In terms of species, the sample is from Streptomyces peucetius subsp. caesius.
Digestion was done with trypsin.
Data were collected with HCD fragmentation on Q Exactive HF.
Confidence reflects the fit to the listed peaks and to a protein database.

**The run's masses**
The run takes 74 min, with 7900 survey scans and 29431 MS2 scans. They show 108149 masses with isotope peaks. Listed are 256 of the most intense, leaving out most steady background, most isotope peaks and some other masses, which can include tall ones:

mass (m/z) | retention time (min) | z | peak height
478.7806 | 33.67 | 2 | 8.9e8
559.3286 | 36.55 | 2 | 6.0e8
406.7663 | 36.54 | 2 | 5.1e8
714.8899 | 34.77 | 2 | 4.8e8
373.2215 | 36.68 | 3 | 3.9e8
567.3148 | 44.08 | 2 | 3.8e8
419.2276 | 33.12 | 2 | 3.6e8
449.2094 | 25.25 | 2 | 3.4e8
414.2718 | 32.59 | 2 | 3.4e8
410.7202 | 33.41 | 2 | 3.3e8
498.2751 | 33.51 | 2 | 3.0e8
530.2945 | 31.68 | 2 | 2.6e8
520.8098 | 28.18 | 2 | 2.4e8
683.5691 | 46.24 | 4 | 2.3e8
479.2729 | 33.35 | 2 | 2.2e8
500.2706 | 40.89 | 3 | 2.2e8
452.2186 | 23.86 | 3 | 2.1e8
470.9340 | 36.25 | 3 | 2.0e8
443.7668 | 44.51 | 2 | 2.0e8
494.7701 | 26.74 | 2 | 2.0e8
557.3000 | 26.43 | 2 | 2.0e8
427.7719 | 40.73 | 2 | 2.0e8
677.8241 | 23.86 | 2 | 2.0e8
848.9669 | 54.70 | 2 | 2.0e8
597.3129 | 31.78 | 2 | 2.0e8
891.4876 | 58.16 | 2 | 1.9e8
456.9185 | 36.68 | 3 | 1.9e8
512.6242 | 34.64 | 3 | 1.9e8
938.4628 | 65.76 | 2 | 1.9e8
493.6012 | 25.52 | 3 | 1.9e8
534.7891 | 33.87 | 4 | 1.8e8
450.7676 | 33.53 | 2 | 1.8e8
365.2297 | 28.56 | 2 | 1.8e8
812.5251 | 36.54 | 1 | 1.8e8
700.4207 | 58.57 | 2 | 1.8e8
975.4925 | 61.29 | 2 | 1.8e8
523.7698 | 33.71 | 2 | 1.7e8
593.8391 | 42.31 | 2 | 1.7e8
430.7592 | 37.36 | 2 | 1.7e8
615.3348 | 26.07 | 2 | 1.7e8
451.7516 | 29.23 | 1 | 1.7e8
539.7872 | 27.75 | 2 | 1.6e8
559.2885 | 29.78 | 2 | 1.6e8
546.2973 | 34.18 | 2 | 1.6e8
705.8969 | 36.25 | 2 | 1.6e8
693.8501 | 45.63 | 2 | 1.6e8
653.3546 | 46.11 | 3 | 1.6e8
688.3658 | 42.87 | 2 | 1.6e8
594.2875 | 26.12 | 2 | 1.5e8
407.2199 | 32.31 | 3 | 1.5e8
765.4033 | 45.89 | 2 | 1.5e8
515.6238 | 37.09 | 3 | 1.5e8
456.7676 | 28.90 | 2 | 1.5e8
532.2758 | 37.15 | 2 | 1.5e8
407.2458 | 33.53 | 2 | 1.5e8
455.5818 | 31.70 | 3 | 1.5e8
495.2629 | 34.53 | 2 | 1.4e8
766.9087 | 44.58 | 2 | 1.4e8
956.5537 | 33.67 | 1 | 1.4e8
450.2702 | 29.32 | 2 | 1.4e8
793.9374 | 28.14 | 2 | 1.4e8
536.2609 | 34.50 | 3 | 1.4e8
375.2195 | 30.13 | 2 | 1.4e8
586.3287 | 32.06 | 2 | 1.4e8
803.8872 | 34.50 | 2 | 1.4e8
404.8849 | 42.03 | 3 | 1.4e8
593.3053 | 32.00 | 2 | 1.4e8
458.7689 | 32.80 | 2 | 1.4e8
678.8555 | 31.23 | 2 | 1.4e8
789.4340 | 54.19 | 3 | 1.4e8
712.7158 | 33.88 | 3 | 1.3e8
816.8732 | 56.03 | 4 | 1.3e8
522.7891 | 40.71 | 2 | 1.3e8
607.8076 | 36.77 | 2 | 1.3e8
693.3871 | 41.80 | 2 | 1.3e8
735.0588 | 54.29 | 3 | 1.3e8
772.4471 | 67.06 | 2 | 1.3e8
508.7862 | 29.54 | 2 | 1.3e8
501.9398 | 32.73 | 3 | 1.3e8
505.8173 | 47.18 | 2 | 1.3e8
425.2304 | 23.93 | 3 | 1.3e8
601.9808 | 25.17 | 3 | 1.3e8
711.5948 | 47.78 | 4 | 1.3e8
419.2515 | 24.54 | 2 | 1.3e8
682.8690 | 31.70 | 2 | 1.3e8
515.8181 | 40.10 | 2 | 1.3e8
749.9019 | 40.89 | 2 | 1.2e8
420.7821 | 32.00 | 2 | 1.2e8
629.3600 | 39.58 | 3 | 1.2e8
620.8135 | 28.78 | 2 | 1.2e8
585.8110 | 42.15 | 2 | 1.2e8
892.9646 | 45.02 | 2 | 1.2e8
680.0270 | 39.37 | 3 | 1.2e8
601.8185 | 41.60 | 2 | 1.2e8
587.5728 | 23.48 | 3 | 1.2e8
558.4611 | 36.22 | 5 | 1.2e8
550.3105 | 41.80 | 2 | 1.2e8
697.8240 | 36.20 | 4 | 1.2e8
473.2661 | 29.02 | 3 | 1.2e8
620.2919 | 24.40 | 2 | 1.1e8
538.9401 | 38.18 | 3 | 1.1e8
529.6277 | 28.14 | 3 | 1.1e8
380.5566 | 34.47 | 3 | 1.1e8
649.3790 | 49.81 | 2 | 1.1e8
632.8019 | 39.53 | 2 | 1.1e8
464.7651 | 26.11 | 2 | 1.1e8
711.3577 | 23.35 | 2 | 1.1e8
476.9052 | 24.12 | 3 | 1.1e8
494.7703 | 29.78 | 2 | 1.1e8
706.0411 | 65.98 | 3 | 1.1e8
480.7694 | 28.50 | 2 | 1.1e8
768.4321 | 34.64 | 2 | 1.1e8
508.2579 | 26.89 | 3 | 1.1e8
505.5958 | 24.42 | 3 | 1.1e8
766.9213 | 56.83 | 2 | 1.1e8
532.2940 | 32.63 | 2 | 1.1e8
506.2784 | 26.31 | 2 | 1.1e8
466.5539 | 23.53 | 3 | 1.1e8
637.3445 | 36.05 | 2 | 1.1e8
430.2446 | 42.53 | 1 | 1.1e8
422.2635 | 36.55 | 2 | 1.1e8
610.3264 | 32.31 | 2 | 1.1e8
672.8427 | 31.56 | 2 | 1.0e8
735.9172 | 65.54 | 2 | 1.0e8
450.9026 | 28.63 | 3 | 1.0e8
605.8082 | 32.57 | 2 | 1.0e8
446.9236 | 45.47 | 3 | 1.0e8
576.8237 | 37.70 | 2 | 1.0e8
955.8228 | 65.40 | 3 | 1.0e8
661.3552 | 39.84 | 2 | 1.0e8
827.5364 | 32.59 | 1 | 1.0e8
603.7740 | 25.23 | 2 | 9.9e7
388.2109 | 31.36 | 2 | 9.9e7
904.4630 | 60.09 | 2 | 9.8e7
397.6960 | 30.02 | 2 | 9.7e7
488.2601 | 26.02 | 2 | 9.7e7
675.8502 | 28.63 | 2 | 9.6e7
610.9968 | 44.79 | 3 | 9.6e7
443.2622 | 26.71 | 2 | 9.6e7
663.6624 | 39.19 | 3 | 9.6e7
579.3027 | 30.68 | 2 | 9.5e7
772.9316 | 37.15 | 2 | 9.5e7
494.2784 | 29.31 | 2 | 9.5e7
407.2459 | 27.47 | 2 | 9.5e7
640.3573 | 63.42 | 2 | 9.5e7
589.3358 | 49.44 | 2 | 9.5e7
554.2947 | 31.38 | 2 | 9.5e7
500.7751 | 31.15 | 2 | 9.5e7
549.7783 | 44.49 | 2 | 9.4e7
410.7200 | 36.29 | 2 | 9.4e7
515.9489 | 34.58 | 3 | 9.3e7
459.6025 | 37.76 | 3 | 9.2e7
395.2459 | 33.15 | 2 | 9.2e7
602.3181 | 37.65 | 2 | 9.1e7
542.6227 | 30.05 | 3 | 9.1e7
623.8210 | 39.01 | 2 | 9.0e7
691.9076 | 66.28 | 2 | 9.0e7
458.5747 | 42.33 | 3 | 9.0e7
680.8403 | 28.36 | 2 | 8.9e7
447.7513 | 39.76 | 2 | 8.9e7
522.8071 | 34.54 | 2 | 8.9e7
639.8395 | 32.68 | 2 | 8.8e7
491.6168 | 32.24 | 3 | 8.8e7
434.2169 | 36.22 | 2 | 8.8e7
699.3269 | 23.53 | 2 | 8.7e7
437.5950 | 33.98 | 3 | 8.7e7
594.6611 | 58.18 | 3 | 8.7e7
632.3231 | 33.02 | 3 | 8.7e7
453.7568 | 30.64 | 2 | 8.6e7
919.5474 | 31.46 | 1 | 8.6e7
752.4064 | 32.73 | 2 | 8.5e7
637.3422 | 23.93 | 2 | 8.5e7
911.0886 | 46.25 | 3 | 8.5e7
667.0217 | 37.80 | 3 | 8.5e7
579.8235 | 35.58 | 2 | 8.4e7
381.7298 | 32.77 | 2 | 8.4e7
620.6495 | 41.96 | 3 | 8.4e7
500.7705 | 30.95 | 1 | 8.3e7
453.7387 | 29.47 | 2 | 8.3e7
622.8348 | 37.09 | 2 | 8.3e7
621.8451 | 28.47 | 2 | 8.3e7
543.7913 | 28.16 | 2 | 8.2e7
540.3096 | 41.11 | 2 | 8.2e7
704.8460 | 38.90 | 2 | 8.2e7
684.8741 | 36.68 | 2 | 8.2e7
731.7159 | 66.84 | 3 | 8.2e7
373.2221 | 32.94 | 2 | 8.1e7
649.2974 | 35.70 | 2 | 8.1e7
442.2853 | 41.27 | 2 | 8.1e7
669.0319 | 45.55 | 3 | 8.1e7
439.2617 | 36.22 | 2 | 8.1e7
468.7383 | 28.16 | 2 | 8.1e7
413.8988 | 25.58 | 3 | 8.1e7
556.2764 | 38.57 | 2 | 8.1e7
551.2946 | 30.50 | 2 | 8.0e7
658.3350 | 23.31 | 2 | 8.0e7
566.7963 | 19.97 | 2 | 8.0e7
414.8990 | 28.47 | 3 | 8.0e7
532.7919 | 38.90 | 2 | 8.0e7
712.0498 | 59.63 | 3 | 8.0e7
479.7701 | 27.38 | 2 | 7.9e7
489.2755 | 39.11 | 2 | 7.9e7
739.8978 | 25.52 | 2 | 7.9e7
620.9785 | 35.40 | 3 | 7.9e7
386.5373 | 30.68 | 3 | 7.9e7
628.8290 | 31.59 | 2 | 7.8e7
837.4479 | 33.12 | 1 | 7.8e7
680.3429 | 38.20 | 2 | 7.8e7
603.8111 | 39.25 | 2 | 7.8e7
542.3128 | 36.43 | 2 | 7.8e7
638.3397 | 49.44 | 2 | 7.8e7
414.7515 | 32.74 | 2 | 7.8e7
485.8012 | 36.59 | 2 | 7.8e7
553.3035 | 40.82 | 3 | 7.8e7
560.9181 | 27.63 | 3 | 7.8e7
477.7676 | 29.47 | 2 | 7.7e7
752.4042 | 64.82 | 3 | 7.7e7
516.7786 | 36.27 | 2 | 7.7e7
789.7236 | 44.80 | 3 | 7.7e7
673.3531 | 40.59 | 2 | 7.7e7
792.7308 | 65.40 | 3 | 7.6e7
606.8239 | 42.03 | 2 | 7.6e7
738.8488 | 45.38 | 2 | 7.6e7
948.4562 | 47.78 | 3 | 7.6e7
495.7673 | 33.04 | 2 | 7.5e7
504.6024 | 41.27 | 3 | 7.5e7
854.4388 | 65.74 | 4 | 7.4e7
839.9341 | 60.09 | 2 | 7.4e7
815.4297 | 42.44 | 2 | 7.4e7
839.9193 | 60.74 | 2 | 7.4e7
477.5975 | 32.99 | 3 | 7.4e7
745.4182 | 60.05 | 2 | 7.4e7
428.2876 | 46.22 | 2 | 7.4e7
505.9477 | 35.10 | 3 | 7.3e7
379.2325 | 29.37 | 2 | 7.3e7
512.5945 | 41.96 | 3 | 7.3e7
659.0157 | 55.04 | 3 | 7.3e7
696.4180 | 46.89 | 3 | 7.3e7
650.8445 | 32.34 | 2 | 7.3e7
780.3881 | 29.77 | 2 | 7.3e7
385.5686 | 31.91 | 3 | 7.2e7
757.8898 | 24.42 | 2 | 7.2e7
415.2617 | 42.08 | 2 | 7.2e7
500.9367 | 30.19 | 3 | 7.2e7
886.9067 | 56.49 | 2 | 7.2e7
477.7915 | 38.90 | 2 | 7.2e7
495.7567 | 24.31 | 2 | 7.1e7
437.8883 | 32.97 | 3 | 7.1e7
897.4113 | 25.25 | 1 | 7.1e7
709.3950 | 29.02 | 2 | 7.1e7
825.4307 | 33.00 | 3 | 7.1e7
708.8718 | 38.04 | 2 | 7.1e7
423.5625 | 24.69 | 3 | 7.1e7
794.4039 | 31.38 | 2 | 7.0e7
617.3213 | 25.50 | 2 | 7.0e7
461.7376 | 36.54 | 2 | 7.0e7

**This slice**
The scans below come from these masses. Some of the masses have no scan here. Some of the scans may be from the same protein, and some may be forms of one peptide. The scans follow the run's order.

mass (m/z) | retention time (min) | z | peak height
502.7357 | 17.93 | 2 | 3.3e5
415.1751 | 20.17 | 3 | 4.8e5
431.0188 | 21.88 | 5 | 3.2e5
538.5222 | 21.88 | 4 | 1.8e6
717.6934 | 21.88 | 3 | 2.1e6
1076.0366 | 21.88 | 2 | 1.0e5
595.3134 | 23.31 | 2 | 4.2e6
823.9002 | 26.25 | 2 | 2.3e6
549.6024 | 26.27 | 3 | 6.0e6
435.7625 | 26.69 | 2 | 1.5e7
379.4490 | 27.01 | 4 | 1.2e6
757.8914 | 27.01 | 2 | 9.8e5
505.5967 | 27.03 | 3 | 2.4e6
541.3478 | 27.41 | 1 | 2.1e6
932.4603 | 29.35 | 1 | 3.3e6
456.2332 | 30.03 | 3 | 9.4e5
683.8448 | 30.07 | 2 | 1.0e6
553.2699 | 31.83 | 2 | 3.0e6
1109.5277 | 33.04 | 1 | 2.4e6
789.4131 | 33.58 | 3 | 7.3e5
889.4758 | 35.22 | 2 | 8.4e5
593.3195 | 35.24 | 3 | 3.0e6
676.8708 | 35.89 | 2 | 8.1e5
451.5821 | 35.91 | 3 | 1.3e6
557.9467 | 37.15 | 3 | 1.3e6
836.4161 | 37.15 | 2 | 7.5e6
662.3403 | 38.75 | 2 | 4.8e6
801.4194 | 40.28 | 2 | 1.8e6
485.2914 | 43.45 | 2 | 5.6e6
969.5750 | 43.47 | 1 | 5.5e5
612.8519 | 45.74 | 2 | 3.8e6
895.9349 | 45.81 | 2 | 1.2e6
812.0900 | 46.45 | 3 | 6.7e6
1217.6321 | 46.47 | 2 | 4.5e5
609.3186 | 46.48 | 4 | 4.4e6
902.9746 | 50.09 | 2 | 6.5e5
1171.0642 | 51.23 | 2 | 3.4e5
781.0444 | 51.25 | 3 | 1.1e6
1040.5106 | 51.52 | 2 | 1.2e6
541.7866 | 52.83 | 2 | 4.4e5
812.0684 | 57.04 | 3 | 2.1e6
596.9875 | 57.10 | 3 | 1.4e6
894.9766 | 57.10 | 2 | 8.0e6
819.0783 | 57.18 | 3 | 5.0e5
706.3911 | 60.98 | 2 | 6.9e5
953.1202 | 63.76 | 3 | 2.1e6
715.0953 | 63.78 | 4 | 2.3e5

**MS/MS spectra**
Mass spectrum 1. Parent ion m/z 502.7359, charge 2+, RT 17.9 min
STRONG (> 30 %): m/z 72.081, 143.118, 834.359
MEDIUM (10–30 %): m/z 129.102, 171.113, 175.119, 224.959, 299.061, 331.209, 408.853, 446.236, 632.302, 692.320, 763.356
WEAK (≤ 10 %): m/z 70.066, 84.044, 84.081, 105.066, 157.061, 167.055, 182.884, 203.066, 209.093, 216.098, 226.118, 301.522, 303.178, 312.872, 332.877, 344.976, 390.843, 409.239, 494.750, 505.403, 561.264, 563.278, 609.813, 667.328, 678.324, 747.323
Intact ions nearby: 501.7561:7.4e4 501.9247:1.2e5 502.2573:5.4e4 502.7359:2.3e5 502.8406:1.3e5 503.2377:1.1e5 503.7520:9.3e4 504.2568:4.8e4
Likeliest peptide: AVSDADDGVR
Confidence: 0.99
Assignments:
y1	175.119
y3	331.209
y4	446.236
y5	561.264
y6	632.302
y7	747.323
y8	834.359
b2	171.113
a2	143.118
SD internal	203.066
Imm-V	72.081

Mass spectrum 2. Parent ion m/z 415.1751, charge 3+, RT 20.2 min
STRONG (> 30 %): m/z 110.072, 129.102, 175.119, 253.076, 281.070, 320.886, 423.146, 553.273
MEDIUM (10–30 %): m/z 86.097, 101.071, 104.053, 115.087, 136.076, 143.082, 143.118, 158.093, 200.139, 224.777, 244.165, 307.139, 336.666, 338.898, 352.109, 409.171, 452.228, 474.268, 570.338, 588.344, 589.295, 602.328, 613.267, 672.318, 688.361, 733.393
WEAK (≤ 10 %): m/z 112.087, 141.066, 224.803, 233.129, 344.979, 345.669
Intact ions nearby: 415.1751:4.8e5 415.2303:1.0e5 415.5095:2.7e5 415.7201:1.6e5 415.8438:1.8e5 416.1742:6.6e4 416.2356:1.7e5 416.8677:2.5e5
Likeliest peptide: C[Pyro-carbamidomethyl]HAAMHTYNR
Confidence: 0.75
Source protein: Zf-TFIIB domain-containing protein (OGH68_06410, A0ABY6I2K1), if the peptide is right
Assignments:
y1	175.119
y3	452.228
y4	553.273
y5(2+)	345.669
b2	281.070
b3	352.109
b4	423.146
y1-NH3	158.093
y5-H2O	672.318
y5-H2O(2+)	336.666
a2	253.076
p-H2O(3+)	409.171
AA-CO internal	115.087
AA internal	143.082
Imm-M	104.053
Imm-H	110.072
Imm-R-NH3	112.087
Imm-Y	136.076

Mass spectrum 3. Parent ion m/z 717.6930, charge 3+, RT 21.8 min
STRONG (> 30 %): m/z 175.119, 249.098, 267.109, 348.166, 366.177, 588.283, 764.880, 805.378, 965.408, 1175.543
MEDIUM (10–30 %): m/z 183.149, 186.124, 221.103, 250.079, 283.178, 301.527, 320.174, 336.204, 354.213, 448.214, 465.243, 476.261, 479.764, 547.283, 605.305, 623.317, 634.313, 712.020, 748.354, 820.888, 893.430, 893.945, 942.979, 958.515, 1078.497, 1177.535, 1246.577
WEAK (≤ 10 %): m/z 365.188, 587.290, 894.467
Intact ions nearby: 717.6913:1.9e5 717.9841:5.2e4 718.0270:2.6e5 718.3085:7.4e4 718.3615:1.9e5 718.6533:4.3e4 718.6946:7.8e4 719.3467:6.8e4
Likeliest peptide: EHVKEPGKAPLC[Carbamidomethyl]GNSVGTDR
Confidence: 0.99
Source protein: Oligoribonuclease (orn, A0ABY6I8E4)
Assignments:
y1	175.119
y4	448.214
y5	547.283
y6	634.313
y7	748.354
y8	805.378
y9	965.408
y10	1078.497
y11	1175.543
y11(2+)	588.283
y12	1246.577
y15(2+)	764.880
y18(2+)	942.979
b2	267.109
b3	366.177
b5	623.317
y16-NH3(2+)	820.888
b2-H2O	249.098
b3-H2O	348.166
b4-H2O	476.261
b5-H2O	605.305
b9-H2O	958.515
b9-H2O(2+)	479.764
p-NH3(3+)	712.020
GK internal	186.124
PGK internal	283.178
PGKA internal	354.213

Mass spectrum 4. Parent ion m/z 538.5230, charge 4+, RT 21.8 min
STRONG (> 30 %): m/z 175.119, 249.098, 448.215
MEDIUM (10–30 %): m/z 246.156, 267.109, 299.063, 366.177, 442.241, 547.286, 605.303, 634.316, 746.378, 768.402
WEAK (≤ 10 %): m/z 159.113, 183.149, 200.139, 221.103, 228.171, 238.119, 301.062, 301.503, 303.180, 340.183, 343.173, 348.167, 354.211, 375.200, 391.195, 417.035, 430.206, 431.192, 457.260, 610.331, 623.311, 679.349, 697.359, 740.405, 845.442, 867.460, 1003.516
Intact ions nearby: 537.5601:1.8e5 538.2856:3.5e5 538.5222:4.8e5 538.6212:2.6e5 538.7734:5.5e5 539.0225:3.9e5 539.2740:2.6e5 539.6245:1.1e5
Same neutral mass as scan 3, at another charge and at about the same time. Shared peaks include that scan's b2, b3, b5, y1, y4, y5 and y6.
Likeliest peptide: EHVKEPGKAPLC[Carbamidomethyl]GNSVGTDR
Confidence: 0.90
Source protein: Oligoribonuclease (orn, A0ABY6I8E4)
Assignments:
y1	175.119
y3	391.195
y4	448.215
y5	547.286
y6	634.316
b2	267.109
b3	366.177
b5	623.311
y4-H2O	430.206
y4-NH3	431.192
b2-H2O	249.098
b3-H2O	348.167
b5-H2O	605.303
KA internal	200.139
VK internal	228.171
PGKA internal	354.211

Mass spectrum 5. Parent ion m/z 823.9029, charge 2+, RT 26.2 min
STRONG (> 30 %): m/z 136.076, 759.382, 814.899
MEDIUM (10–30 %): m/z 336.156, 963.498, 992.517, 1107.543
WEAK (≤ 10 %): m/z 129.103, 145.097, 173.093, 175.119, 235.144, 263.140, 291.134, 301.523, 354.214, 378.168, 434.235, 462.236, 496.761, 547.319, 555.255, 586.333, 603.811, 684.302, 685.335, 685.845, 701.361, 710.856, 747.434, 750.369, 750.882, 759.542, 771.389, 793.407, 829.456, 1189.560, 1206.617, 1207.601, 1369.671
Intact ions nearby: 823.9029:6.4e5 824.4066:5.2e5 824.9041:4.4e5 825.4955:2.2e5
Likeliest peptide: EPGREDSETVLTGTR
Confidence: 0.99
Source protein: Dihydroorotase (pyrC, A0ABY6I269)
Assignments:
y1	175.119
y4	434.235
y5	547.319
y7	747.434
y9	963.498
y13(2+)	710.856
y14(2+)	759.382
b6	684.302
y11-H2O	1189.560
y14-H2O(2+)	750.369
p-H2O(2+)	814.899
PGRED internal	555.255

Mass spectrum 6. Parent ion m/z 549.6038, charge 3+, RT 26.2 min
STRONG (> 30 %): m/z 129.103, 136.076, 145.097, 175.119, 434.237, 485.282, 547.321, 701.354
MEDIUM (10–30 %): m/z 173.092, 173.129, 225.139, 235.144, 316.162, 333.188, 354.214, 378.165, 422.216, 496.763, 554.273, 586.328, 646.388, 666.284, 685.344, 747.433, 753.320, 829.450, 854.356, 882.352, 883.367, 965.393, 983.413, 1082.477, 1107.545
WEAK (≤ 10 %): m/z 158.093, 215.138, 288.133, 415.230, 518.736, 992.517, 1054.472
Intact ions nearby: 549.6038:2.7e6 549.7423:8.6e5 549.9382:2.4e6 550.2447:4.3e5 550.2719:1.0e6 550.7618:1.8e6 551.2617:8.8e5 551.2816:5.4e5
Same neutral mass as scan 5, at another charge and at about the same time. The peaks in common include scan 5's y1, y4, y5 and y7.
Likeliest peptide: EPGREDSETVLTGTR
Confidence: 0.90
Source protein: Dihydroorotase (pyrC, A0ABY6I269)
Assignments:
y1	175.119
y3	333.188
y4	434.237
y5	547.321
y6	646.388
y7	747.433
y1-NH3	158.093
y3-NH3	316.162
b4-H2O	422.216
b6-H2O	666.284
b7-H2O	753.320
b8-H2O	882.352
b9-H2O	983.413
b10-H2O	1082.477
LT internal	215.138

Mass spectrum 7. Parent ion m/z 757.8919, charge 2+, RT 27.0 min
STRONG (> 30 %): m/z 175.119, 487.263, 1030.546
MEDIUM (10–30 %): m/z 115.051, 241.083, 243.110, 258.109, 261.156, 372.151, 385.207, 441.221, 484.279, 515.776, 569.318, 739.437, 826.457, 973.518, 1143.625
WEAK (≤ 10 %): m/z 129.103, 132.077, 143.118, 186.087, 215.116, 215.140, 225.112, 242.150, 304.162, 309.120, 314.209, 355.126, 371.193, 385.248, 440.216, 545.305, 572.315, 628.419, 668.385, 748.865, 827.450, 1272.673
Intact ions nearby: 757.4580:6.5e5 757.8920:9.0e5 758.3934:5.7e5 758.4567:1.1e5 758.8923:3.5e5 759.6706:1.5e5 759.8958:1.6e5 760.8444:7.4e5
Likeliest peptide: GGQELGFSAVKHER
Confidence: 0.99
Assignments:
y1	175.119
y2	304.162
y3	441.221
y4	569.318
y5	668.385
y7	826.457
y8	973.518
y8(2+)	487.263
y9	1030.546
y9(2+)	515.776
y10	1143.625
y10(2+)	572.315
y11	1272.673
b2	115.051
b3	243.110
b4	372.151
b4-NH3	355.126
a3	215.116
GQ internal	186.087
QE internal	258.109
QEL internal	371.193

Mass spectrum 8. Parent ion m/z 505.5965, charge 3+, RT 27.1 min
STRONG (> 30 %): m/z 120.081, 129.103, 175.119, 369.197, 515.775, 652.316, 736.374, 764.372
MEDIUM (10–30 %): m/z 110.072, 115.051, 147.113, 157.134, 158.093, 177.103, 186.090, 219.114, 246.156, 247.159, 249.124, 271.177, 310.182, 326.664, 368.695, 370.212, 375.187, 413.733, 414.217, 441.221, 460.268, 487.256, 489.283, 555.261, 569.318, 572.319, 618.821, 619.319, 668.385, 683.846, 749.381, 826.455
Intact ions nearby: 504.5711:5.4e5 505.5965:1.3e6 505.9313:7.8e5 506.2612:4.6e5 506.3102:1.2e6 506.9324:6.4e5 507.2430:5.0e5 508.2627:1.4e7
Same neutral mass as scan 7, at another charge and at about the same time. The peaks in common include scan 7's b2, y1, y3, y4, y5, y7, y9(2+) and y10(2+).
Likeliest peptide: GGQELGFSAVKHER
Confidence: 0.99
Assignments:
y1	175.119
y3	441.221
y4	569.318
y5	668.385
y6(2+)	370.212
y7	826.455
y7(2+)	413.733
y9(2+)	515.775
y10(2+)	572.319
b2	115.051
y1-NH3	158.093
Imm-H	110.072
Imm-F	120.081

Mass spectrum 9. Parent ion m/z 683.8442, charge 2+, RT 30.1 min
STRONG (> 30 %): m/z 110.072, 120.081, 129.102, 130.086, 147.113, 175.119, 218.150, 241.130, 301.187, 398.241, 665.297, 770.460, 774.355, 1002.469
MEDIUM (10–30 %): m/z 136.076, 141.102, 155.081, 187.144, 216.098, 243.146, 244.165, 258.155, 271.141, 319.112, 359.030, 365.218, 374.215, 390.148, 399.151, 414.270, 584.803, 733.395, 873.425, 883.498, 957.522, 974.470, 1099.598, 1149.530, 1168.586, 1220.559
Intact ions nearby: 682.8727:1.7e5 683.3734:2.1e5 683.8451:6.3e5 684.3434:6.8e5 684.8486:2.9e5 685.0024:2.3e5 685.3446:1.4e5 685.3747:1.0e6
Likeliest peptide: TRPSGGSMVEFAK
Confidence: 0.99
Assignments:
y1	147.113
y2	218.150
y3	365.218
b2	258.155
b8	774.355
b9	873.425
b10	1002.469
b11	1149.530
b12	1220.559
y1-H2O	129.102
y1-NH3	130.086
b2-NH3	241.130
a10	974.470
Imm-F	120.081

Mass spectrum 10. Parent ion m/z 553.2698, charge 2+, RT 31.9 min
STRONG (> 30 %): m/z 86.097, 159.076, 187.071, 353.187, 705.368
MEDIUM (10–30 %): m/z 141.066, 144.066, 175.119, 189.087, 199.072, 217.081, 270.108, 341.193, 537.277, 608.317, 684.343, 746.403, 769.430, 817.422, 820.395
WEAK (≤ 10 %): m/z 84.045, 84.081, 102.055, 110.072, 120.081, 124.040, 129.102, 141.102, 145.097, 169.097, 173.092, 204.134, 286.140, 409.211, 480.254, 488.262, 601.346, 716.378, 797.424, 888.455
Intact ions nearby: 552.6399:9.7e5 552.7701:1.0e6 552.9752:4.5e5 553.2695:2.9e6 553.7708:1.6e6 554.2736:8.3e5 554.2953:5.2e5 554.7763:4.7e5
Likeliest peptide: GEVDPAGFASR
Confidence: 0.99
Source protein: Dihydroorotase (pyrC, A0ABY6I269)
Assignments:
y1	175.119
y4	480.254
y5	537.277
y6	608.317
y7	705.368
y7(2+)	353.187
y8	820.395
b2	187.071
b3	286.140
a2	159.076
PA-CO internal	141.102
PA internal	169.097
Imm-E-H2O	84.045
Imm-E	102.055
Imm-F	120.081

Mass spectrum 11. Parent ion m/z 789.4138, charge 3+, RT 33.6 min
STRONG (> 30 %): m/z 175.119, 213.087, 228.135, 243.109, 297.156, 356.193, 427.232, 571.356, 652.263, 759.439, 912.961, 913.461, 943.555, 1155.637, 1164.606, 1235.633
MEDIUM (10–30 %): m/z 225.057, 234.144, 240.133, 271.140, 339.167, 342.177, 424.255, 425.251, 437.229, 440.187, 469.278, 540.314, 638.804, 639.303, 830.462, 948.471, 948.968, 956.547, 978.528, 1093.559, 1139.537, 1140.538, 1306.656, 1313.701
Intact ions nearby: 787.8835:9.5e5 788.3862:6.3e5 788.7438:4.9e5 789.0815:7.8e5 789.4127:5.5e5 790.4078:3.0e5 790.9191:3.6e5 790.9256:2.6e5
Likeliest peptide: LNQLAPDGGGGAGTPDLASTPAQKK selected as M+2
Confidence: 0.90
Assignments:
y5	571.356
y7	759.439
y8	830.462
y9	943.555
y11	1155.637
y13	1313.701
y20(2+)	912.961
y21(2+)	948.471
b2	228.135
b3	356.193
b4	469.278
b5	540.314
b15	1306.656
b3-NH3	339.167
PD internal	213.087
NQ internal	243.109
PAQ internal	297.156
PAQK internal	425.251
NQLA internal	427.232
y20(2+) 13C	913.461
y21(2+) 13C	948.968

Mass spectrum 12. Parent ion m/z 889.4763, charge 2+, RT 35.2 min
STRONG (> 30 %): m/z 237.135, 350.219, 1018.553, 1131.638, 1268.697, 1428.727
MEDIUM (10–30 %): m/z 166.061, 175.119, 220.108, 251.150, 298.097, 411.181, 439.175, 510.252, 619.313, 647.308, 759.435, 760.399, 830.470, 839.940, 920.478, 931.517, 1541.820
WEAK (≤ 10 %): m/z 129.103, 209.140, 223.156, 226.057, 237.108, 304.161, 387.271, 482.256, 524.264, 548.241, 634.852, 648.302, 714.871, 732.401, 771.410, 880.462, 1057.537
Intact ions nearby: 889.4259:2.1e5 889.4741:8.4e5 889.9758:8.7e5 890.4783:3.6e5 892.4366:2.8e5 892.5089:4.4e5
Likeliest peptide: VHIC[Carbamidomethyl]HLSTAGSVEIVR
Confidence: 0.99
Source protein: Dihydroorotase (pyrC, A0ABY6I269)
Assignments:
y1	175.119
y3	387.271
y7	759.435
y8	830.470
y9	931.517
y10	1018.553
y11	1131.638
y12	1268.697
y12(2+)	634.852
y13	1428.727
y13(2+)	714.871
y14	1541.820
y14(2+)	771.410
y15(2+)	839.940
b2	237.135
b3	350.219
b4	510.252
b5	647.308
b6	760.399
a2	209.140
a4	482.256
a5	619.313
a6	732.401
p-H2O(2+)	880.462
HI-CO internal	223.156
HI internal	251.150
C[Carbamidomethyl]H internal	298.097
HIC[Carbamidomethyl] internal	411.181
IC[Carbamidomethyl]HL internal	524.264
HIC[Carbamidomethyl]H internal	548.241

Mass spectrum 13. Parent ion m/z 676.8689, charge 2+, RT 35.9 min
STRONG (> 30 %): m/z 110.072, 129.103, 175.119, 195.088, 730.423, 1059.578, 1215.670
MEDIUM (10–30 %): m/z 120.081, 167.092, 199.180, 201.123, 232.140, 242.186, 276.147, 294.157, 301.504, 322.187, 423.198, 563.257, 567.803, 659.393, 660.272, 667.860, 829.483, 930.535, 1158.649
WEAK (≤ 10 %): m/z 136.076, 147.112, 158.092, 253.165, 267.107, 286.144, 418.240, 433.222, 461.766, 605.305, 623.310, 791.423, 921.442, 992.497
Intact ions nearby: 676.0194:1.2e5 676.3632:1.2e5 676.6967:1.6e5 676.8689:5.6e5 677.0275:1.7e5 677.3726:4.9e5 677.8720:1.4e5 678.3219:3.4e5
Likeliest peptide: HGVETVAGALGVSR
Confidence: 0.99
Source protein: Helix-turn-helix domain-containing protein (OGH68_30095, A0ABY6IHI0)
Assignments:
y1	175.119
y4	418.240
y7	659.393
y8	730.423
y9	829.483
y10	930.535
y11	1059.578
y12	1158.649
y13	1215.670
b2	195.088
b3	294.157
b4	423.198
b6	623.310
b11	992.497
y1-NH3	158.092
b3-H2O	276.147
b6-H2O	605.305
a2	167.092
p-H2O(2+)	667.860
TV internal	201.123
Imm-H	110.072

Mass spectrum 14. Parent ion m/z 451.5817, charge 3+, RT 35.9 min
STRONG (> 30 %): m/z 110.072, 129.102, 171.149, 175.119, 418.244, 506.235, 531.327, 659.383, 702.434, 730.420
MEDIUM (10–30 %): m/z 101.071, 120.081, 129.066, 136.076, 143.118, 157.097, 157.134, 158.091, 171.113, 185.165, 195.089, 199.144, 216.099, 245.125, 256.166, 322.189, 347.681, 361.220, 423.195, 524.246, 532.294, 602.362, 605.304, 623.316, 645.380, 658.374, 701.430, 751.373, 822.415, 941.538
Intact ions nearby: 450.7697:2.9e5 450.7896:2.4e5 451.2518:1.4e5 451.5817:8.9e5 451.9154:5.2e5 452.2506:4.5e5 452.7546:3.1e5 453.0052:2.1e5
Same neutral mass as scan 13, at another charge and at about the same time. The peaks in common include that scan's b2, b4, b6, y1, y4, y7 and y8.
Likeliest peptide: HGVETVAGALGVSR
Confidence: 0.99
Source protein: Helix-turn-helix domain-containing protein (OGH68_30095, A0ABY6IHI0)
Assignments:
y1	175.119
y3	361.220
y4	418.244
y5	531.327
y6	602.362
y7	659.383
y8	730.420
b2	195.089
b4	423.195
b5	524.246
b6	623.316
b7(2+)	347.681
b8	751.373
b9	822.415
y1-NH3	158.091
y2-NH3	245.125
b5-H2O	506.235
b6-H2O	605.304
AG-CO internal	101.071
AG internal	129.066
GV-CO internal	129.102
VA-CO internal	143.118
GV internal	157.097
VA internal	171.113
Imm-H	110.072

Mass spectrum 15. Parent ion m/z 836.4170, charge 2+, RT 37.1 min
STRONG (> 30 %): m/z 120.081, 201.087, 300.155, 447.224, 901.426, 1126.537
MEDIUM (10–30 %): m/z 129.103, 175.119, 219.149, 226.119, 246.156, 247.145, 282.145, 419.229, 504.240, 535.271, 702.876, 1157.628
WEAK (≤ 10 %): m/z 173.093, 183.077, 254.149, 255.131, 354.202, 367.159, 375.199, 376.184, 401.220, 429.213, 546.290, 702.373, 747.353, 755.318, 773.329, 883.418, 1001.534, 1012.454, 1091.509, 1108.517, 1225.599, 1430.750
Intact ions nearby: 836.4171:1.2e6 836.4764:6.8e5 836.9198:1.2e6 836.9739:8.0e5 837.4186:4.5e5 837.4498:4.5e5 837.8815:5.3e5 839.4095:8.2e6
Likeliest peptide: EAVFVPQPGPDSETAK
Confidence: 0.90
Source protein: Oligoribonuclease (orn, A0ABY6I8E4)
Assignments:
y5	535.271
y7	747.353
y9	901.426
y11	1126.537
y12	1225.599
b2	201.087
b3	300.155
b4	447.224
b5	546.290
y1-H2O	129.103
y9-H2O	883.418
y10-NH3	1012.454
y11-H2O	1108.517
b2-H2O	183.077
b3-H2O	282.145
b4-H2O	429.213
a2	173.093
a4	419.229
VF-CO internal	219.149
PQ internal	226.119
VF internal	247.145
PGPD internal	367.159
Imm-F	120.081

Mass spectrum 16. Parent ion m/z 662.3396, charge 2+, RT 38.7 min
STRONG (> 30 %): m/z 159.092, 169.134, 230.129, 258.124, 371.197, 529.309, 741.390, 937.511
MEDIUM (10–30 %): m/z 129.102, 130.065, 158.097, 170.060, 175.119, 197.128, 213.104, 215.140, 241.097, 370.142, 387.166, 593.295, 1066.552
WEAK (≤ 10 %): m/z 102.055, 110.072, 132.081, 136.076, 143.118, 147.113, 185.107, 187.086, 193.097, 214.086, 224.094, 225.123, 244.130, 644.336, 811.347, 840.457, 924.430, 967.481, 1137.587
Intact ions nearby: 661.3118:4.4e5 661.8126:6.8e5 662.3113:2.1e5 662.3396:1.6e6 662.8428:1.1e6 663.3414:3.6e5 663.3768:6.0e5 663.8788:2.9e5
Likeliest peptide: WAEPVPDGPTVR
Confidence: 0.99
Source protein: Acyltransferase (OGH68_30775, A0ABY6IEI6)
Assignments:
y1	175.119
y5	529.309
y6	644.336
y7	741.390
y7(2+)	371.197
y8	840.457
y9	937.511
y10	1066.552
y11	1137.587
b2	258.124
b3	387.166
a2	230.129
PV-CO internal	169.134
PV internal	197.128
Imm-E	102.055
Imm-W	159.092

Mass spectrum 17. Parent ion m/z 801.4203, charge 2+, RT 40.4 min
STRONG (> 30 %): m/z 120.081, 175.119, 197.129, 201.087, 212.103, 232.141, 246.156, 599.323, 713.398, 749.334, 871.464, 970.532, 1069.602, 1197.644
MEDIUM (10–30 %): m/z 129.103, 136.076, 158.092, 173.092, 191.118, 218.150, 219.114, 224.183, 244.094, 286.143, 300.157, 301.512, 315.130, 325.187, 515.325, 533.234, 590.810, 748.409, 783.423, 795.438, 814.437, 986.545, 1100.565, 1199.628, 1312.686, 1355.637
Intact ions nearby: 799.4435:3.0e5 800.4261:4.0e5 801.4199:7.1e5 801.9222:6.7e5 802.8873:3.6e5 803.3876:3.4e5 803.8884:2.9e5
Likeliest peptide: FAAGGEVVGTPVVADGR
Confidence: 0.99
Assignments:
y1	175.119
y2	232.141
y7	713.398
y8	814.437
y9	871.464
y10	970.532
y11	1069.602
y14	1312.686
b2	219.114
b6	533.234
y1-NH3	158.092
a2	191.118
PV internal	197.129
GGE internal	244.094
GEV internal	286.143
AGGE internal	315.130
Imm-F	120.081

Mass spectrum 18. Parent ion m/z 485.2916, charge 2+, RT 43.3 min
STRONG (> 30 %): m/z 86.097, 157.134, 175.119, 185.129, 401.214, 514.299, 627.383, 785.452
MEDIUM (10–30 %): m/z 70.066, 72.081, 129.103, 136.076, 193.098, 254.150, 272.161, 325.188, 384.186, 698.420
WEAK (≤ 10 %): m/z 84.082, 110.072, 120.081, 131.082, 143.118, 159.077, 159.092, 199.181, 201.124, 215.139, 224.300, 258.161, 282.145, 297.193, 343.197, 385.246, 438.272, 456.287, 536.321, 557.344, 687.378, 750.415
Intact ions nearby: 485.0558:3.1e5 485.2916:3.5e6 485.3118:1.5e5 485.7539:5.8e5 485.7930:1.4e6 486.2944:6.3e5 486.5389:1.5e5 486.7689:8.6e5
Likeliest peptide: ALSALLPER
Confidence: 0.99
Assignments:
y1	175.119
y3	401.214
y4	514.299
y5	627.383
y6	698.420
y7	785.452
b2	185.129
b3	272.161
b4	343.197
y3-NH3	384.186
b3-H2O	254.150
b4-H2O	325.188
b5-H2O	438.272
a2	157.134
SA-CO internal	131.082
SA internal	159.077
LS internal	201.124
LSAL internal	385.246
Imm-P	70.066
Imm-L/I	86.097

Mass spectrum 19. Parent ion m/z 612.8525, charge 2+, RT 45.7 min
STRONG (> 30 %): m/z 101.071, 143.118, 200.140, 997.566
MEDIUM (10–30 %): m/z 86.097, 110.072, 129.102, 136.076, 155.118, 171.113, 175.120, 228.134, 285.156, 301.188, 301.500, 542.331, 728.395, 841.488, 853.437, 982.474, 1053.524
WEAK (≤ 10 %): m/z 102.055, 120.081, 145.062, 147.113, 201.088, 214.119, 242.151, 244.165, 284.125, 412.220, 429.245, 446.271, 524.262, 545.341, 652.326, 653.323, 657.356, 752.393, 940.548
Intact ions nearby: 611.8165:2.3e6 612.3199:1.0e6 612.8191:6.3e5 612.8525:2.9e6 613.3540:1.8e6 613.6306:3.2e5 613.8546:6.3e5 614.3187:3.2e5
Likeliest peptide: [Carbamyl]-AIGVLADLQGPK
Confidence: 0.70
Assignments:
y1	147.113
y2	244.165
y3	301.188
y4	429.245
y5	542.331
y6	657.356
y7	728.395
y8	841.488
y9	940.548
y10	997.566
b2	228.134
b3	285.156
y1-H2O	129.102
y4-NH3	412.220
a2	200.140
IG-CO internal	143.118
IG internal	171.113
LQ internal	242.151
Imm-L/I	86.097
Imm-Q	101.071

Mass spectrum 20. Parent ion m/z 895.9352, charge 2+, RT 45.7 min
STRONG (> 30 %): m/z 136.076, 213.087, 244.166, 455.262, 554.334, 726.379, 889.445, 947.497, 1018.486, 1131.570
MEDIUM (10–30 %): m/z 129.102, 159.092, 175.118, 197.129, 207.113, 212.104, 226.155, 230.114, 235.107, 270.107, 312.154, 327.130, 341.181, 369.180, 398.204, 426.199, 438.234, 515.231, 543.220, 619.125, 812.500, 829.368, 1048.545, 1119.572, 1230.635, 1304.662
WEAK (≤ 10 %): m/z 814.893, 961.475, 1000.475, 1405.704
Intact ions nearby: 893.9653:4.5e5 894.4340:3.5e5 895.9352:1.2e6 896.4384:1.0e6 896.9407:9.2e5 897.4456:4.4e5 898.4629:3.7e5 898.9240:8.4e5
Likeliest peptide: AYGGPDVLEYGDVPNPK
Confidence: 0.99
Assignments:
y2	244.166
y4	455.262
y5	554.334
y7	726.379
y8	889.445
y9	1018.486
y10	1131.570
y11	1230.635
b2	235.107
y1-H2O	129.102
y2-H2O	226.155
y3-NH3	341.181
y4-NH3	438.234
y9-H2O	1000.475
b6-H2O	543.220
a2	207.113
VP internal	197.129
PN internal	212.104
PD internal	213.087
GPD internal	270.107
PDV internal	312.154
GGPD internal	327.130
GPDV internal	369.180
DVPN internal	426.199
Imm-Y	136.076
Looks chimeric with: EAWTGGAATPAEAVAAYR [z=2] - y1 175.118, y9 947.497, y10 1048.545, y14 1304.662, y15 1405.704

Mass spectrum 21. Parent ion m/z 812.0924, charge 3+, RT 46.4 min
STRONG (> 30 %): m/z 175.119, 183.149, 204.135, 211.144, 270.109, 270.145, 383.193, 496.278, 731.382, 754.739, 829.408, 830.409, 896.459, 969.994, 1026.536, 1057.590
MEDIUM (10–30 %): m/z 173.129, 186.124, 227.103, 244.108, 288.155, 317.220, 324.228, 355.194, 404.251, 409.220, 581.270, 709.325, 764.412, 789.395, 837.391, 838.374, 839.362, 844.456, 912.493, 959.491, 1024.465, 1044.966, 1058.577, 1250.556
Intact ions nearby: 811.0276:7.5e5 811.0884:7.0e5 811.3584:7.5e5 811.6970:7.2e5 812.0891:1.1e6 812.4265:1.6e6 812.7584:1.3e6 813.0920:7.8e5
Likeliest peptide: GDPILFSKDEGIRAETTAESLGK
Confidence: 0.90
Assignments:
y2	204.135
y3	317.220
y4	404.251
y14(2+)	731.382
y17(2+)	896.459
y18(2+)	969.994
y19(2+)	1026.536
y21(3+)	754.739
b3	270.109
b4	383.193
b5	496.278
y2-H2O	186.124
y8-NH3	789.395
PIL internal	324.228
Looks chimeric with: GWTPPAQEEGEPEWQQGDSFR [z=3] - y1 175.119, b2 244.108, y3 409.220, y5 581.270, y6 709.325, y7 837.391

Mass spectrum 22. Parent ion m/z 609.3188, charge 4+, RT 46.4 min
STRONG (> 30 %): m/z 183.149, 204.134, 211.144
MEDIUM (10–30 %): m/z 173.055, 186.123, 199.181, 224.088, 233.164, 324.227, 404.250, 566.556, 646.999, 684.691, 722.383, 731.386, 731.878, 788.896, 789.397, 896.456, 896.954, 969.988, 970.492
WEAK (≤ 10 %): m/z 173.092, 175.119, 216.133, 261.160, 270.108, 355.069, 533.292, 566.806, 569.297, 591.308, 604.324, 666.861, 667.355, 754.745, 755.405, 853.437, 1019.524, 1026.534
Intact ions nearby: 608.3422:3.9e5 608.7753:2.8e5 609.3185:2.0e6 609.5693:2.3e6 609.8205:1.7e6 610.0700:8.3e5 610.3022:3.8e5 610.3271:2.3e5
The same neutral mass as scan 21, in a different charge state and at about the same time. Recurring here: that scan's b3, y2, y4, y14(2+), y17(2+), y18(2+), y19(2+) and y21(3+).
Likeliest peptide: GDPILFSKDEGIRAETTAESLGK
Confidence: 0.99
Assignments:
y2	204.134
y4	404.250
y5	533.292
y6	604.324
y13(2+)	666.861
y14(2+)	731.386
y15(2+)	788.896
y17(2+)	896.456
y18(2+)	969.988
y18(3+)	646.999
y19(2+)	1026.534
y19(3+)	684.691
y20(3+)	722.383
y21(3+)	754.745
b2	173.055
b3	270.108
y2-H2O	186.123
y8-NH3	789.397
TA internal	173.092
PI-CO internal	183.149
PI internal	211.144
SK internal	216.133
LF-CO internal	233.164
LF internal	261.160
PIL internal	324.227
y17(2+) 13C	896.954
y18(2+) 13C	970.492

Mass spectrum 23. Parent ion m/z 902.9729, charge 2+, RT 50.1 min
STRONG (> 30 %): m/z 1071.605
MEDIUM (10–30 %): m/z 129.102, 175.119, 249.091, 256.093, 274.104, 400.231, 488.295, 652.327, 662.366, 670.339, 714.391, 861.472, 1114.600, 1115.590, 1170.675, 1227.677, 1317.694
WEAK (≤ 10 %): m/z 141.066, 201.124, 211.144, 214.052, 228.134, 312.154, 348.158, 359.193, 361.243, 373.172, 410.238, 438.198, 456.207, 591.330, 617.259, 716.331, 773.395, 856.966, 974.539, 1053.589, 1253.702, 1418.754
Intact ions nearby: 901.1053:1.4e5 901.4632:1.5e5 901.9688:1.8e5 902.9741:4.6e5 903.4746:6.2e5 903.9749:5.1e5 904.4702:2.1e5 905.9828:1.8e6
Likeliest peptide: GTDITM[Oxidation]VPLAQATETLK
Confidence: 0.99
Assignments:
y3	361.243
y5	591.330
y6	662.366
y8	861.472
y9	974.539
y10	1071.605
y11	1170.675
y12	1317.694
y13	1418.754
b3	274.104
y1-H2O	129.102
y7-NH3	773.395
y10-H2O	1053.589
y12-CH4SO	1253.702
b2-H2O	141.066
b3-H2O	256.093
b6-H2O	617.259
b7-CH4SO	670.339
b7-H2O	716.331
PL internal	211.144
TM[Oxidation] internal	249.091
TM[Oxidation]V internal	348.158
PLAQ internal	410.238

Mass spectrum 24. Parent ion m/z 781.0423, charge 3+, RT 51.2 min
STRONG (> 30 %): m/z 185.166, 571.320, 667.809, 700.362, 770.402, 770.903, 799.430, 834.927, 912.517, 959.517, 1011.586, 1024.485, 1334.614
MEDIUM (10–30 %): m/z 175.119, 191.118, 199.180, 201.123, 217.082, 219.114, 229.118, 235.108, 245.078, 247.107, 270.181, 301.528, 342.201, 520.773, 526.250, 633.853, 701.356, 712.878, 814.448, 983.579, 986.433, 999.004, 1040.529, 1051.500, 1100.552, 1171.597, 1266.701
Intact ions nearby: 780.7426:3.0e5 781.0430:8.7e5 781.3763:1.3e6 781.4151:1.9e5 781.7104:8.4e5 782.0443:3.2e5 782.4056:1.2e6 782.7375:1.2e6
Likeliest peptide: VRVSEEPKDLLSADEYTDFAG
Confidence: 0.90
Assignments:
b5	571.320
b6	700.362
b9	1040.529
b9(2+)	520.773
b11	1266.701
b11(2+)	633.853
b13(2+)	712.878
b14(2+)	770.402
b15(2+)	834.927
b18(2+)	1024.485
DLL internal	342.201
b14(2+) 13C	770.903

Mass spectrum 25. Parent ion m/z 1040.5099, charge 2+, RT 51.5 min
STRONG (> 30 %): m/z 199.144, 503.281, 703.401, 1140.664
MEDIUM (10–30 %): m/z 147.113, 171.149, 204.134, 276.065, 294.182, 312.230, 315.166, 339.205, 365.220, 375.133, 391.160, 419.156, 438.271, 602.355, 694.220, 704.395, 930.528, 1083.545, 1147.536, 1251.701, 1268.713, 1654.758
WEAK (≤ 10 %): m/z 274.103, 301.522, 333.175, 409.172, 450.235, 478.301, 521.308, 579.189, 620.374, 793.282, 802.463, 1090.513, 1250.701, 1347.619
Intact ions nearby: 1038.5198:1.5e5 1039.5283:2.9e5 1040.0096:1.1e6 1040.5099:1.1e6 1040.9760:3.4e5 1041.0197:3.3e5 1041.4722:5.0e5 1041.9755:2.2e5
Likeliest peptide: ESGYC[Carbamidomethyl]DVQPIGAVTVGLEGK selected as M+1
Confidence: 0.99
Source protein: Dihydroorotase (pyrC, A0ABY6I269)
Assignments:
y1	147.113
y2	204.134
y3	333.175
y5	503.281
y6	602.355
y7	703.401
y8	802.463
y10	930.528
y12	1140.664
y13	1268.713
b3	274.103
y3-H2O	315.166
y13-H2O	1250.701
y13-NH3	1251.701
b4-H2O	419.156
b5-H2O	579.189
b6-H2O	694.220
b7-H2O	793.282
C[Carbamidomethyl]D internal	276.065
QPI internal	339.205
C[Carbamidomethyl]DV internal	375.133
VQPI internal	438.271

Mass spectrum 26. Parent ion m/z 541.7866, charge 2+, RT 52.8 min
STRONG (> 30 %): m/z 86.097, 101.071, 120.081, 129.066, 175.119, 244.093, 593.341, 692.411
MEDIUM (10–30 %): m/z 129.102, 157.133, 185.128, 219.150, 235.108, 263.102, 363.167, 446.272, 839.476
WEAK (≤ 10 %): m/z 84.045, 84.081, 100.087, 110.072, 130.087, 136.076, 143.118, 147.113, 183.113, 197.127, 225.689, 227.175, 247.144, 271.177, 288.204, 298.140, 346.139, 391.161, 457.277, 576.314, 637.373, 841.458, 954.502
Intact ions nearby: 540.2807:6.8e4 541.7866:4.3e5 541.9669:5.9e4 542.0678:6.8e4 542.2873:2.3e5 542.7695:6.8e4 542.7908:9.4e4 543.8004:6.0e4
Likeliest peptide: GADFVFSAIR
Confidence: 0.99
Source protein: 6-phospho-beta-glucosidase (OGH68_32310, A0ABY6IIZ9)
Assignments:
y1	175.119
y2	288.204
y4	446.272
y5	593.341
y6	692.411
y7	839.476
y8	954.502
b2	129.066
b3	244.093
b4	391.161
y2-NH3	271.177
y5-NH3	576.314
a2	101.071
a4	363.167
AI-CO internal	157.133
AI internal	185.128
FV-CO internal	219.150
FS internal	235.108
FV internal	247.144
DF internal	263.102
Imm-L/I	86.097
Imm-F	120.081

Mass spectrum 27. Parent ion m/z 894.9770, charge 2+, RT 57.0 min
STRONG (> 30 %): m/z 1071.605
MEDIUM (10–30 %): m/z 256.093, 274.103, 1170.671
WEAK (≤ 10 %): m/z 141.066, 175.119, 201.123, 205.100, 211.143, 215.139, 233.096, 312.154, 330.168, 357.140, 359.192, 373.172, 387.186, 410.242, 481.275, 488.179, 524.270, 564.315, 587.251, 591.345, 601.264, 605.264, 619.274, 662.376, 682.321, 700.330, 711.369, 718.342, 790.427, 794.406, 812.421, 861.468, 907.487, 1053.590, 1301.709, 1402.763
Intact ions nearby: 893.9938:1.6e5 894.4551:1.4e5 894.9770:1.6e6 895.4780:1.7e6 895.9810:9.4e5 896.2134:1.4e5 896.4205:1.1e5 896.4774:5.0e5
Relative to scan 23, the neutral mass is about 15.99 Da lighter. Shared peaks include scan 23's b3, y6, y8, y10 and y11. Moved by the same mass: scan 23's y12 to 1301.709, y13 to 1402.763.
Likeliest peptide: GTDITMVPLAQATETLK
Confidence: 0.98
Assignments:
y6	662.376
y7	790.427
y8	861.468
y10	1071.605
y11	1170.671
y12	1301.709
y13	1402.763
b3	274.103
b4	387.186
b6	619.274
b7	718.342
y10-H2O	1053.590
b2-H2O	141.066
b3-H2O	256.093
b6-H2O	601.264
b7-H2O	700.330
a4	359.192
TM-CO internal	205.100
PL internal	211.143
IT internal	215.139
TM internal	233.096
TDI-H2O internal	312.154
TDI internal	330.168
PLAQ internal	410.242
PLAQA internal	481.275

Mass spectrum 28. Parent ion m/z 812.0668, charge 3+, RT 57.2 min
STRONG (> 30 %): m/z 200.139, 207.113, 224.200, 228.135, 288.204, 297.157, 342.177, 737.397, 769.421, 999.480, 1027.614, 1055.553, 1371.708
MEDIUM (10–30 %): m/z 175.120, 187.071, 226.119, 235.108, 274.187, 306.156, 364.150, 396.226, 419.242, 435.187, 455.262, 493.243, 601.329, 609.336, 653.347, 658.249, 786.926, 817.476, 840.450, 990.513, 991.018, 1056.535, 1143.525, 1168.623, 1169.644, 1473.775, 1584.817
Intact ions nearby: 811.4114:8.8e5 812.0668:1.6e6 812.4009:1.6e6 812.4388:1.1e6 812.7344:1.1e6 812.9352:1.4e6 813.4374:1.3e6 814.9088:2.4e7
Likeliest peptide: DASDTWWVPAHLGGTAPTPAEVR
Confidence: 0.90
Assignments:
y1	175.120
y2	274.187
y7	769.421
y8	840.450
y11	1055.553
y12	1168.623
y13(2+)	653.347
y15	1473.775
y15(2+)	737.397
y16(2+)	786.926
b2	187.071
b6-H2O	658.249
LGG internal	228.135
PAH internal	306.156
PAHL internal	419.242

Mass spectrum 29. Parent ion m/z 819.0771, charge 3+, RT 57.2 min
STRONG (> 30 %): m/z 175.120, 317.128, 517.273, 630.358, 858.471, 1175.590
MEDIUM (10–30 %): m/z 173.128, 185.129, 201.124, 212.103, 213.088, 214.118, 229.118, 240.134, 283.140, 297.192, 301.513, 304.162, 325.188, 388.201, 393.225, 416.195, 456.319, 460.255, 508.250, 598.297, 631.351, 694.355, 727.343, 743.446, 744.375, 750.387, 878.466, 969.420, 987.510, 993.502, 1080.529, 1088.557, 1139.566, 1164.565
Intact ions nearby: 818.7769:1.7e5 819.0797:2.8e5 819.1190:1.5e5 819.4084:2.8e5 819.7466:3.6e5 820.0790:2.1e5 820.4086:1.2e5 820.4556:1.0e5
Likeliest peptide: MANVSLQPDPGGLSTEDLIGGVER
Confidence: 0.99
Assignments:
y1	175.120
y2	304.162
y4	460.255
y5	517.273
y6	630.358
y7	743.446
y8	858.471
y9	987.510
y10	1088.557
y11	1175.590
y15(2+)	750.387
b3	317.128
b4	416.195
b7	744.375
b6-H2O	598.297
b7-NH3	727.343
a4	388.201
SL-CO internal	173.128
SL internal	201.124
PGG internal	212.103
PD internal	213.088
NV internal	214.118
DL internal	229.118
PGGL internal	325.188

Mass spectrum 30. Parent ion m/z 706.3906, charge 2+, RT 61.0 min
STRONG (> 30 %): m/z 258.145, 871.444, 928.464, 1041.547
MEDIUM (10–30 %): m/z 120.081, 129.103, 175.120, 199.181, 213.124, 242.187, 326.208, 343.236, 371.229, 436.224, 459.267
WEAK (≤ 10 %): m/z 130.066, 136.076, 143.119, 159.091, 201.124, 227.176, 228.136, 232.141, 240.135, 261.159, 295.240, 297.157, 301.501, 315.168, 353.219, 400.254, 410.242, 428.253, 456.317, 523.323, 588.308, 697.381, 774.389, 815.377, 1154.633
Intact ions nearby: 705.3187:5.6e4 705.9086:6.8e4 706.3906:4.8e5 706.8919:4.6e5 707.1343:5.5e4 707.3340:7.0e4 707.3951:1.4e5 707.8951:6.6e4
Likeliest peptide: SGLILGPWENIGR
Confidence: 0.99
Source protein: NAD-dependent epimerase/dehydratase family protein (OGH68_09745, A0ABY6I440)
Assignments:
y1	175.120
y2	232.141
y4	459.267
y5	588.308
y6	774.389
y7	871.444
y7(2+)	436.224
y8	928.464
y9	1041.547
y10	1154.633
b3	258.145
b4	371.229
b3-H2O	240.135
b4-H2O	353.219
b6-H2O	523.323
a4	343.236
p-H2O(2+)	697.381
LI-CO internal	199.181
LI internal	227.176
NI internal	228.136
Imm-W	159.091

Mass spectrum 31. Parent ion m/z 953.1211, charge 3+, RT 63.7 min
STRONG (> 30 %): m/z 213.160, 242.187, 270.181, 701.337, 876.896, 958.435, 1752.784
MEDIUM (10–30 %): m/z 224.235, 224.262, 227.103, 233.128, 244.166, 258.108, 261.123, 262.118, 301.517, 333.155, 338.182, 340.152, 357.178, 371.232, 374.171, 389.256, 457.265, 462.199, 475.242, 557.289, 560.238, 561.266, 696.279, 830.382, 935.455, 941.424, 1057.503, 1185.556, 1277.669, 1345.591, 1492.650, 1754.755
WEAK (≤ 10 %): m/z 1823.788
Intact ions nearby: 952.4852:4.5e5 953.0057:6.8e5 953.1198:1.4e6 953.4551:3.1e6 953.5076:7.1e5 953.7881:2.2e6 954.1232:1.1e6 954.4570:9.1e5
Likeliest peptide: VIGFQEVFNAPYFC[Carbamidomethyl]QVQEPEHYR
Confidence: 0.99
Source protein: Acyltransferase (OGH68_30775, A0ABY6IEI6)
Assignments:
y2	338.182
y3	475.242
y5	701.337
y6	830.382
y7	958.435
y8	1057.503
y9	1185.556
y10	1345.591
y11	1492.650
y13	1752.784
y13(2+)	876.896
y14	1823.788
b2	213.160
b3	270.181
y7-NH3	941.424
a3	242.187
EP internal	227.103
PY-CO internal	233.128
QE internal	258.108
PY internal	261.123
FN internal	262.118
GFQ internal	333.155
QEV internal	357.178
GFQE internal	462.199
PYFC[Carbamidomethyl]Q internal	696.279

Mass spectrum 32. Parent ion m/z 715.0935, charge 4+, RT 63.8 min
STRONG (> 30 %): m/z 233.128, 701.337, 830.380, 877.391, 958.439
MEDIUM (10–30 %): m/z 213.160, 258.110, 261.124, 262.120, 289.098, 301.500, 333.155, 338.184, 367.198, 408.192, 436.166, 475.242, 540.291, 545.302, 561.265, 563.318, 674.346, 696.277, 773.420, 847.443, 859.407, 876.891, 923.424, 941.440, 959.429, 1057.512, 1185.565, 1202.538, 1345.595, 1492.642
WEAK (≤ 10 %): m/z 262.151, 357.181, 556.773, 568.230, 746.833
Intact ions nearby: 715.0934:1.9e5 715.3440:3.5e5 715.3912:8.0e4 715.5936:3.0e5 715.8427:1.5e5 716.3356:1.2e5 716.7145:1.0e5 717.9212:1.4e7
Same neutral mass as scan 31, in a different charge state and at about the same time. The peaks in common include that scan's y5, y6, y7, y8, y9, y10, y11 and y13(2+).
Likeliest peptide: VIGFQEVFNAPYFC[Carbamidomethyl]QVQEPEHYR
Confidence: 0.99
Source protein: Acyltransferase (OGH68_30775, A0ABY6IEI6)
Assignments:
y2	338.184
y3	475.242
y5	701.337
y6	830.380
y7	958.439
y8	1057.512
y9	1185.565
y10	1345.595
y11	1492.642
y11(2+)	746.833
y13(2+)	876.891
b2	213.160
b5	545.302
b6	674.346
b7	773.420
PY-CO internal	233.128
QE internal	258.110
PY internal	261.124
FN internal	262.120
C[Carbamidomethyl]Q internal	289.098
GFQ internal	333.155
PYF internal	408.192
FC[Carbamidomethyl]Q internal	436.166
PYFC[Carbamidomethyl]Q internal	696.277
y13(2+) 13C	877.391

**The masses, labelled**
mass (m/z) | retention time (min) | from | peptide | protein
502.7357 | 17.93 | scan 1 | AVSDADDGVR | -
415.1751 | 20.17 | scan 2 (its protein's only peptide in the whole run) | C[Pyro-carbamidomethyl]HAAMHTYNR (uncertain) | Zf-TFIIB domain-containing protein (A0ABY6I2K1), if the peptide is right (rests on one peptide)
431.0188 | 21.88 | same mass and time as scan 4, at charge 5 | EHVKEPGKAPLC[Carbamidomethyl]GNSVGTDR | orn
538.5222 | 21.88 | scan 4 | EHVKEPGKAPLC[Carbamidomethyl]GNSVGTDR | orn
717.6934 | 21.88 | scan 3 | EHVKEPGKAPLC[Carbamidomethyl]GNSVGTDR | orn
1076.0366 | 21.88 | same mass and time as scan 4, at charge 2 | EHVKEPGKAPLC[Carbamidomethyl]GNSVGTDR | orn
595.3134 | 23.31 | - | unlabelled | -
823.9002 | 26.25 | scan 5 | EPGREDSETVLTGTR | pyrC
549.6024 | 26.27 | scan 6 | EPGREDSETVLTGTR | pyrC
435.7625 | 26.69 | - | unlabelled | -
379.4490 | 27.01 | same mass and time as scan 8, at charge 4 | GGQELGFSAVKHER | -
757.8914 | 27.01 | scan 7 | GGQELGFSAVKHER | -
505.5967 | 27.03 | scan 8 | GGQELGFSAVKHER | -
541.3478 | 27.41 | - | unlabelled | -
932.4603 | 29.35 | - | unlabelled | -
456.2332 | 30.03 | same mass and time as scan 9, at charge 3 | TRPSGGSMVEFAK | -
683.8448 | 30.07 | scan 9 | TRPSGGSMVEFAK | -
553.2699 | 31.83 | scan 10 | GEVDPAGFASR | pyrC
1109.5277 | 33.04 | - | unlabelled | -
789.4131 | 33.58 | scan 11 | LNQLAPDGGGGAGTPDLASTPAQKK selected as M+2 | -
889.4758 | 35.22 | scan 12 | VHIC[Carbamidomethyl]HLSTAGSVEIVR | pyrC
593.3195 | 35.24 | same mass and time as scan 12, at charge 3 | VHIC[Carbamidomethyl]HLSTAGSVEIVR | pyrC
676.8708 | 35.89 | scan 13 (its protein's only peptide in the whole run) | HGVETVAGALGVSR | Helix-turn-helix domain-containing protein (A0ABY6IHI0) (rests on one peptide)
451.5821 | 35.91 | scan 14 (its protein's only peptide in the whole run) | HGVETVAGALGVSR | Helix-turn-helix domain-containing protein (A0ABY6IHI0) (rests on one peptide)
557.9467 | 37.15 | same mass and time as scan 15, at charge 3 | EAVFVPQPGPDSETAK | orn
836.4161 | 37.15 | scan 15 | EAVFVPQPGPDSETAK | orn
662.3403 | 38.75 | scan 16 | WAEPVPDGPTVR | Acyltransferase (A0ABY6IEI6)
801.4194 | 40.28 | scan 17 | FAAGGEVVGTPVVADGR | -
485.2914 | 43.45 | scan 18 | ALSALLPER | -
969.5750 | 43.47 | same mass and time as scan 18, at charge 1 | ALSALLPER | -
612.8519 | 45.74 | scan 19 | [Carbamyl]-AIGVLADLQGPK (uncertain) | -
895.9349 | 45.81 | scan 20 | AYGGPDVLEYGDVPNPK | -
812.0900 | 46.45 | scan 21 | GDPILFSKDEGIRAETTAESLGK | -
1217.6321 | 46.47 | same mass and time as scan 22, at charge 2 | GDPILFSKDEGIRAETTAESLGK | -
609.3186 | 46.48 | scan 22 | GDPILFSKDEGIRAETTAESLGK | -
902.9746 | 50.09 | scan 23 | GTDITM[Oxidation]VPLAQATETLK | -
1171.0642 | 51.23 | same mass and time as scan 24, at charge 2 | VRVSEEPKDLLSADEYTDFAG | -
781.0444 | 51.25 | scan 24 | VRVSEEPKDLLSADEYTDFAG | -
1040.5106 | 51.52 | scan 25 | ESGYC[Carbamidomethyl]DVQPIGAVTVGLEGK selected as M+1 | pyrC
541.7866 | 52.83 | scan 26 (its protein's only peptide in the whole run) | GADFVFSAIR | 6-phospho-beta-glucosidase (A0ABY6IIZ9) (rests on one peptide)
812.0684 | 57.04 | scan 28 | DASDTWWVPAHLGGTAPTPAEVR | -
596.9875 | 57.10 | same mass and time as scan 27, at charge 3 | GTDITMVPLAQATETLK | -
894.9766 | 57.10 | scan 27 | GTDITMVPLAQATETLK | -
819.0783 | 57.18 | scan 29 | MANVSLQPDPGGLSTEDLIGGVER | -
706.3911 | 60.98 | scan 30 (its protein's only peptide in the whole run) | SGLILGPWENIGR | NAD-dependent epimerase/dehydratase family protein (A0ABY6I440) (rests on one peptide)
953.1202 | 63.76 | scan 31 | VIGFQEVFNAPYFC[Carbamidomethyl]QVQEPEHYR | Acyltransferase (A0ABY6IEI6)
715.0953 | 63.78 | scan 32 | VIGFQEVFNAPYFC[Carbamidomethyl]QVQEPEHYR | Acyltransferase (A0ABY6IEI6)

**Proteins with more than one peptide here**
- Scans 3, 4 and 15: 2 peptides of Oligoribonuclease (orn, A0ABY6I8E4). These scans cover residues 91-110 and 174-189 of its 200 residues.
- Scans 5, 6, 10, 12 and 25: 4 peptides of Dihydroorotase (pyrC, A0ABY6I269). These scans cover residues 61-75, 110-129, 226-241 and 386-396 of its 428 residues.
- Scans 16, 31 and 32: 2 peptides of Acyltransferase (OGH68_30775, A0ABY6IEI6). These scans cover residues 39-73 of its 280 residues.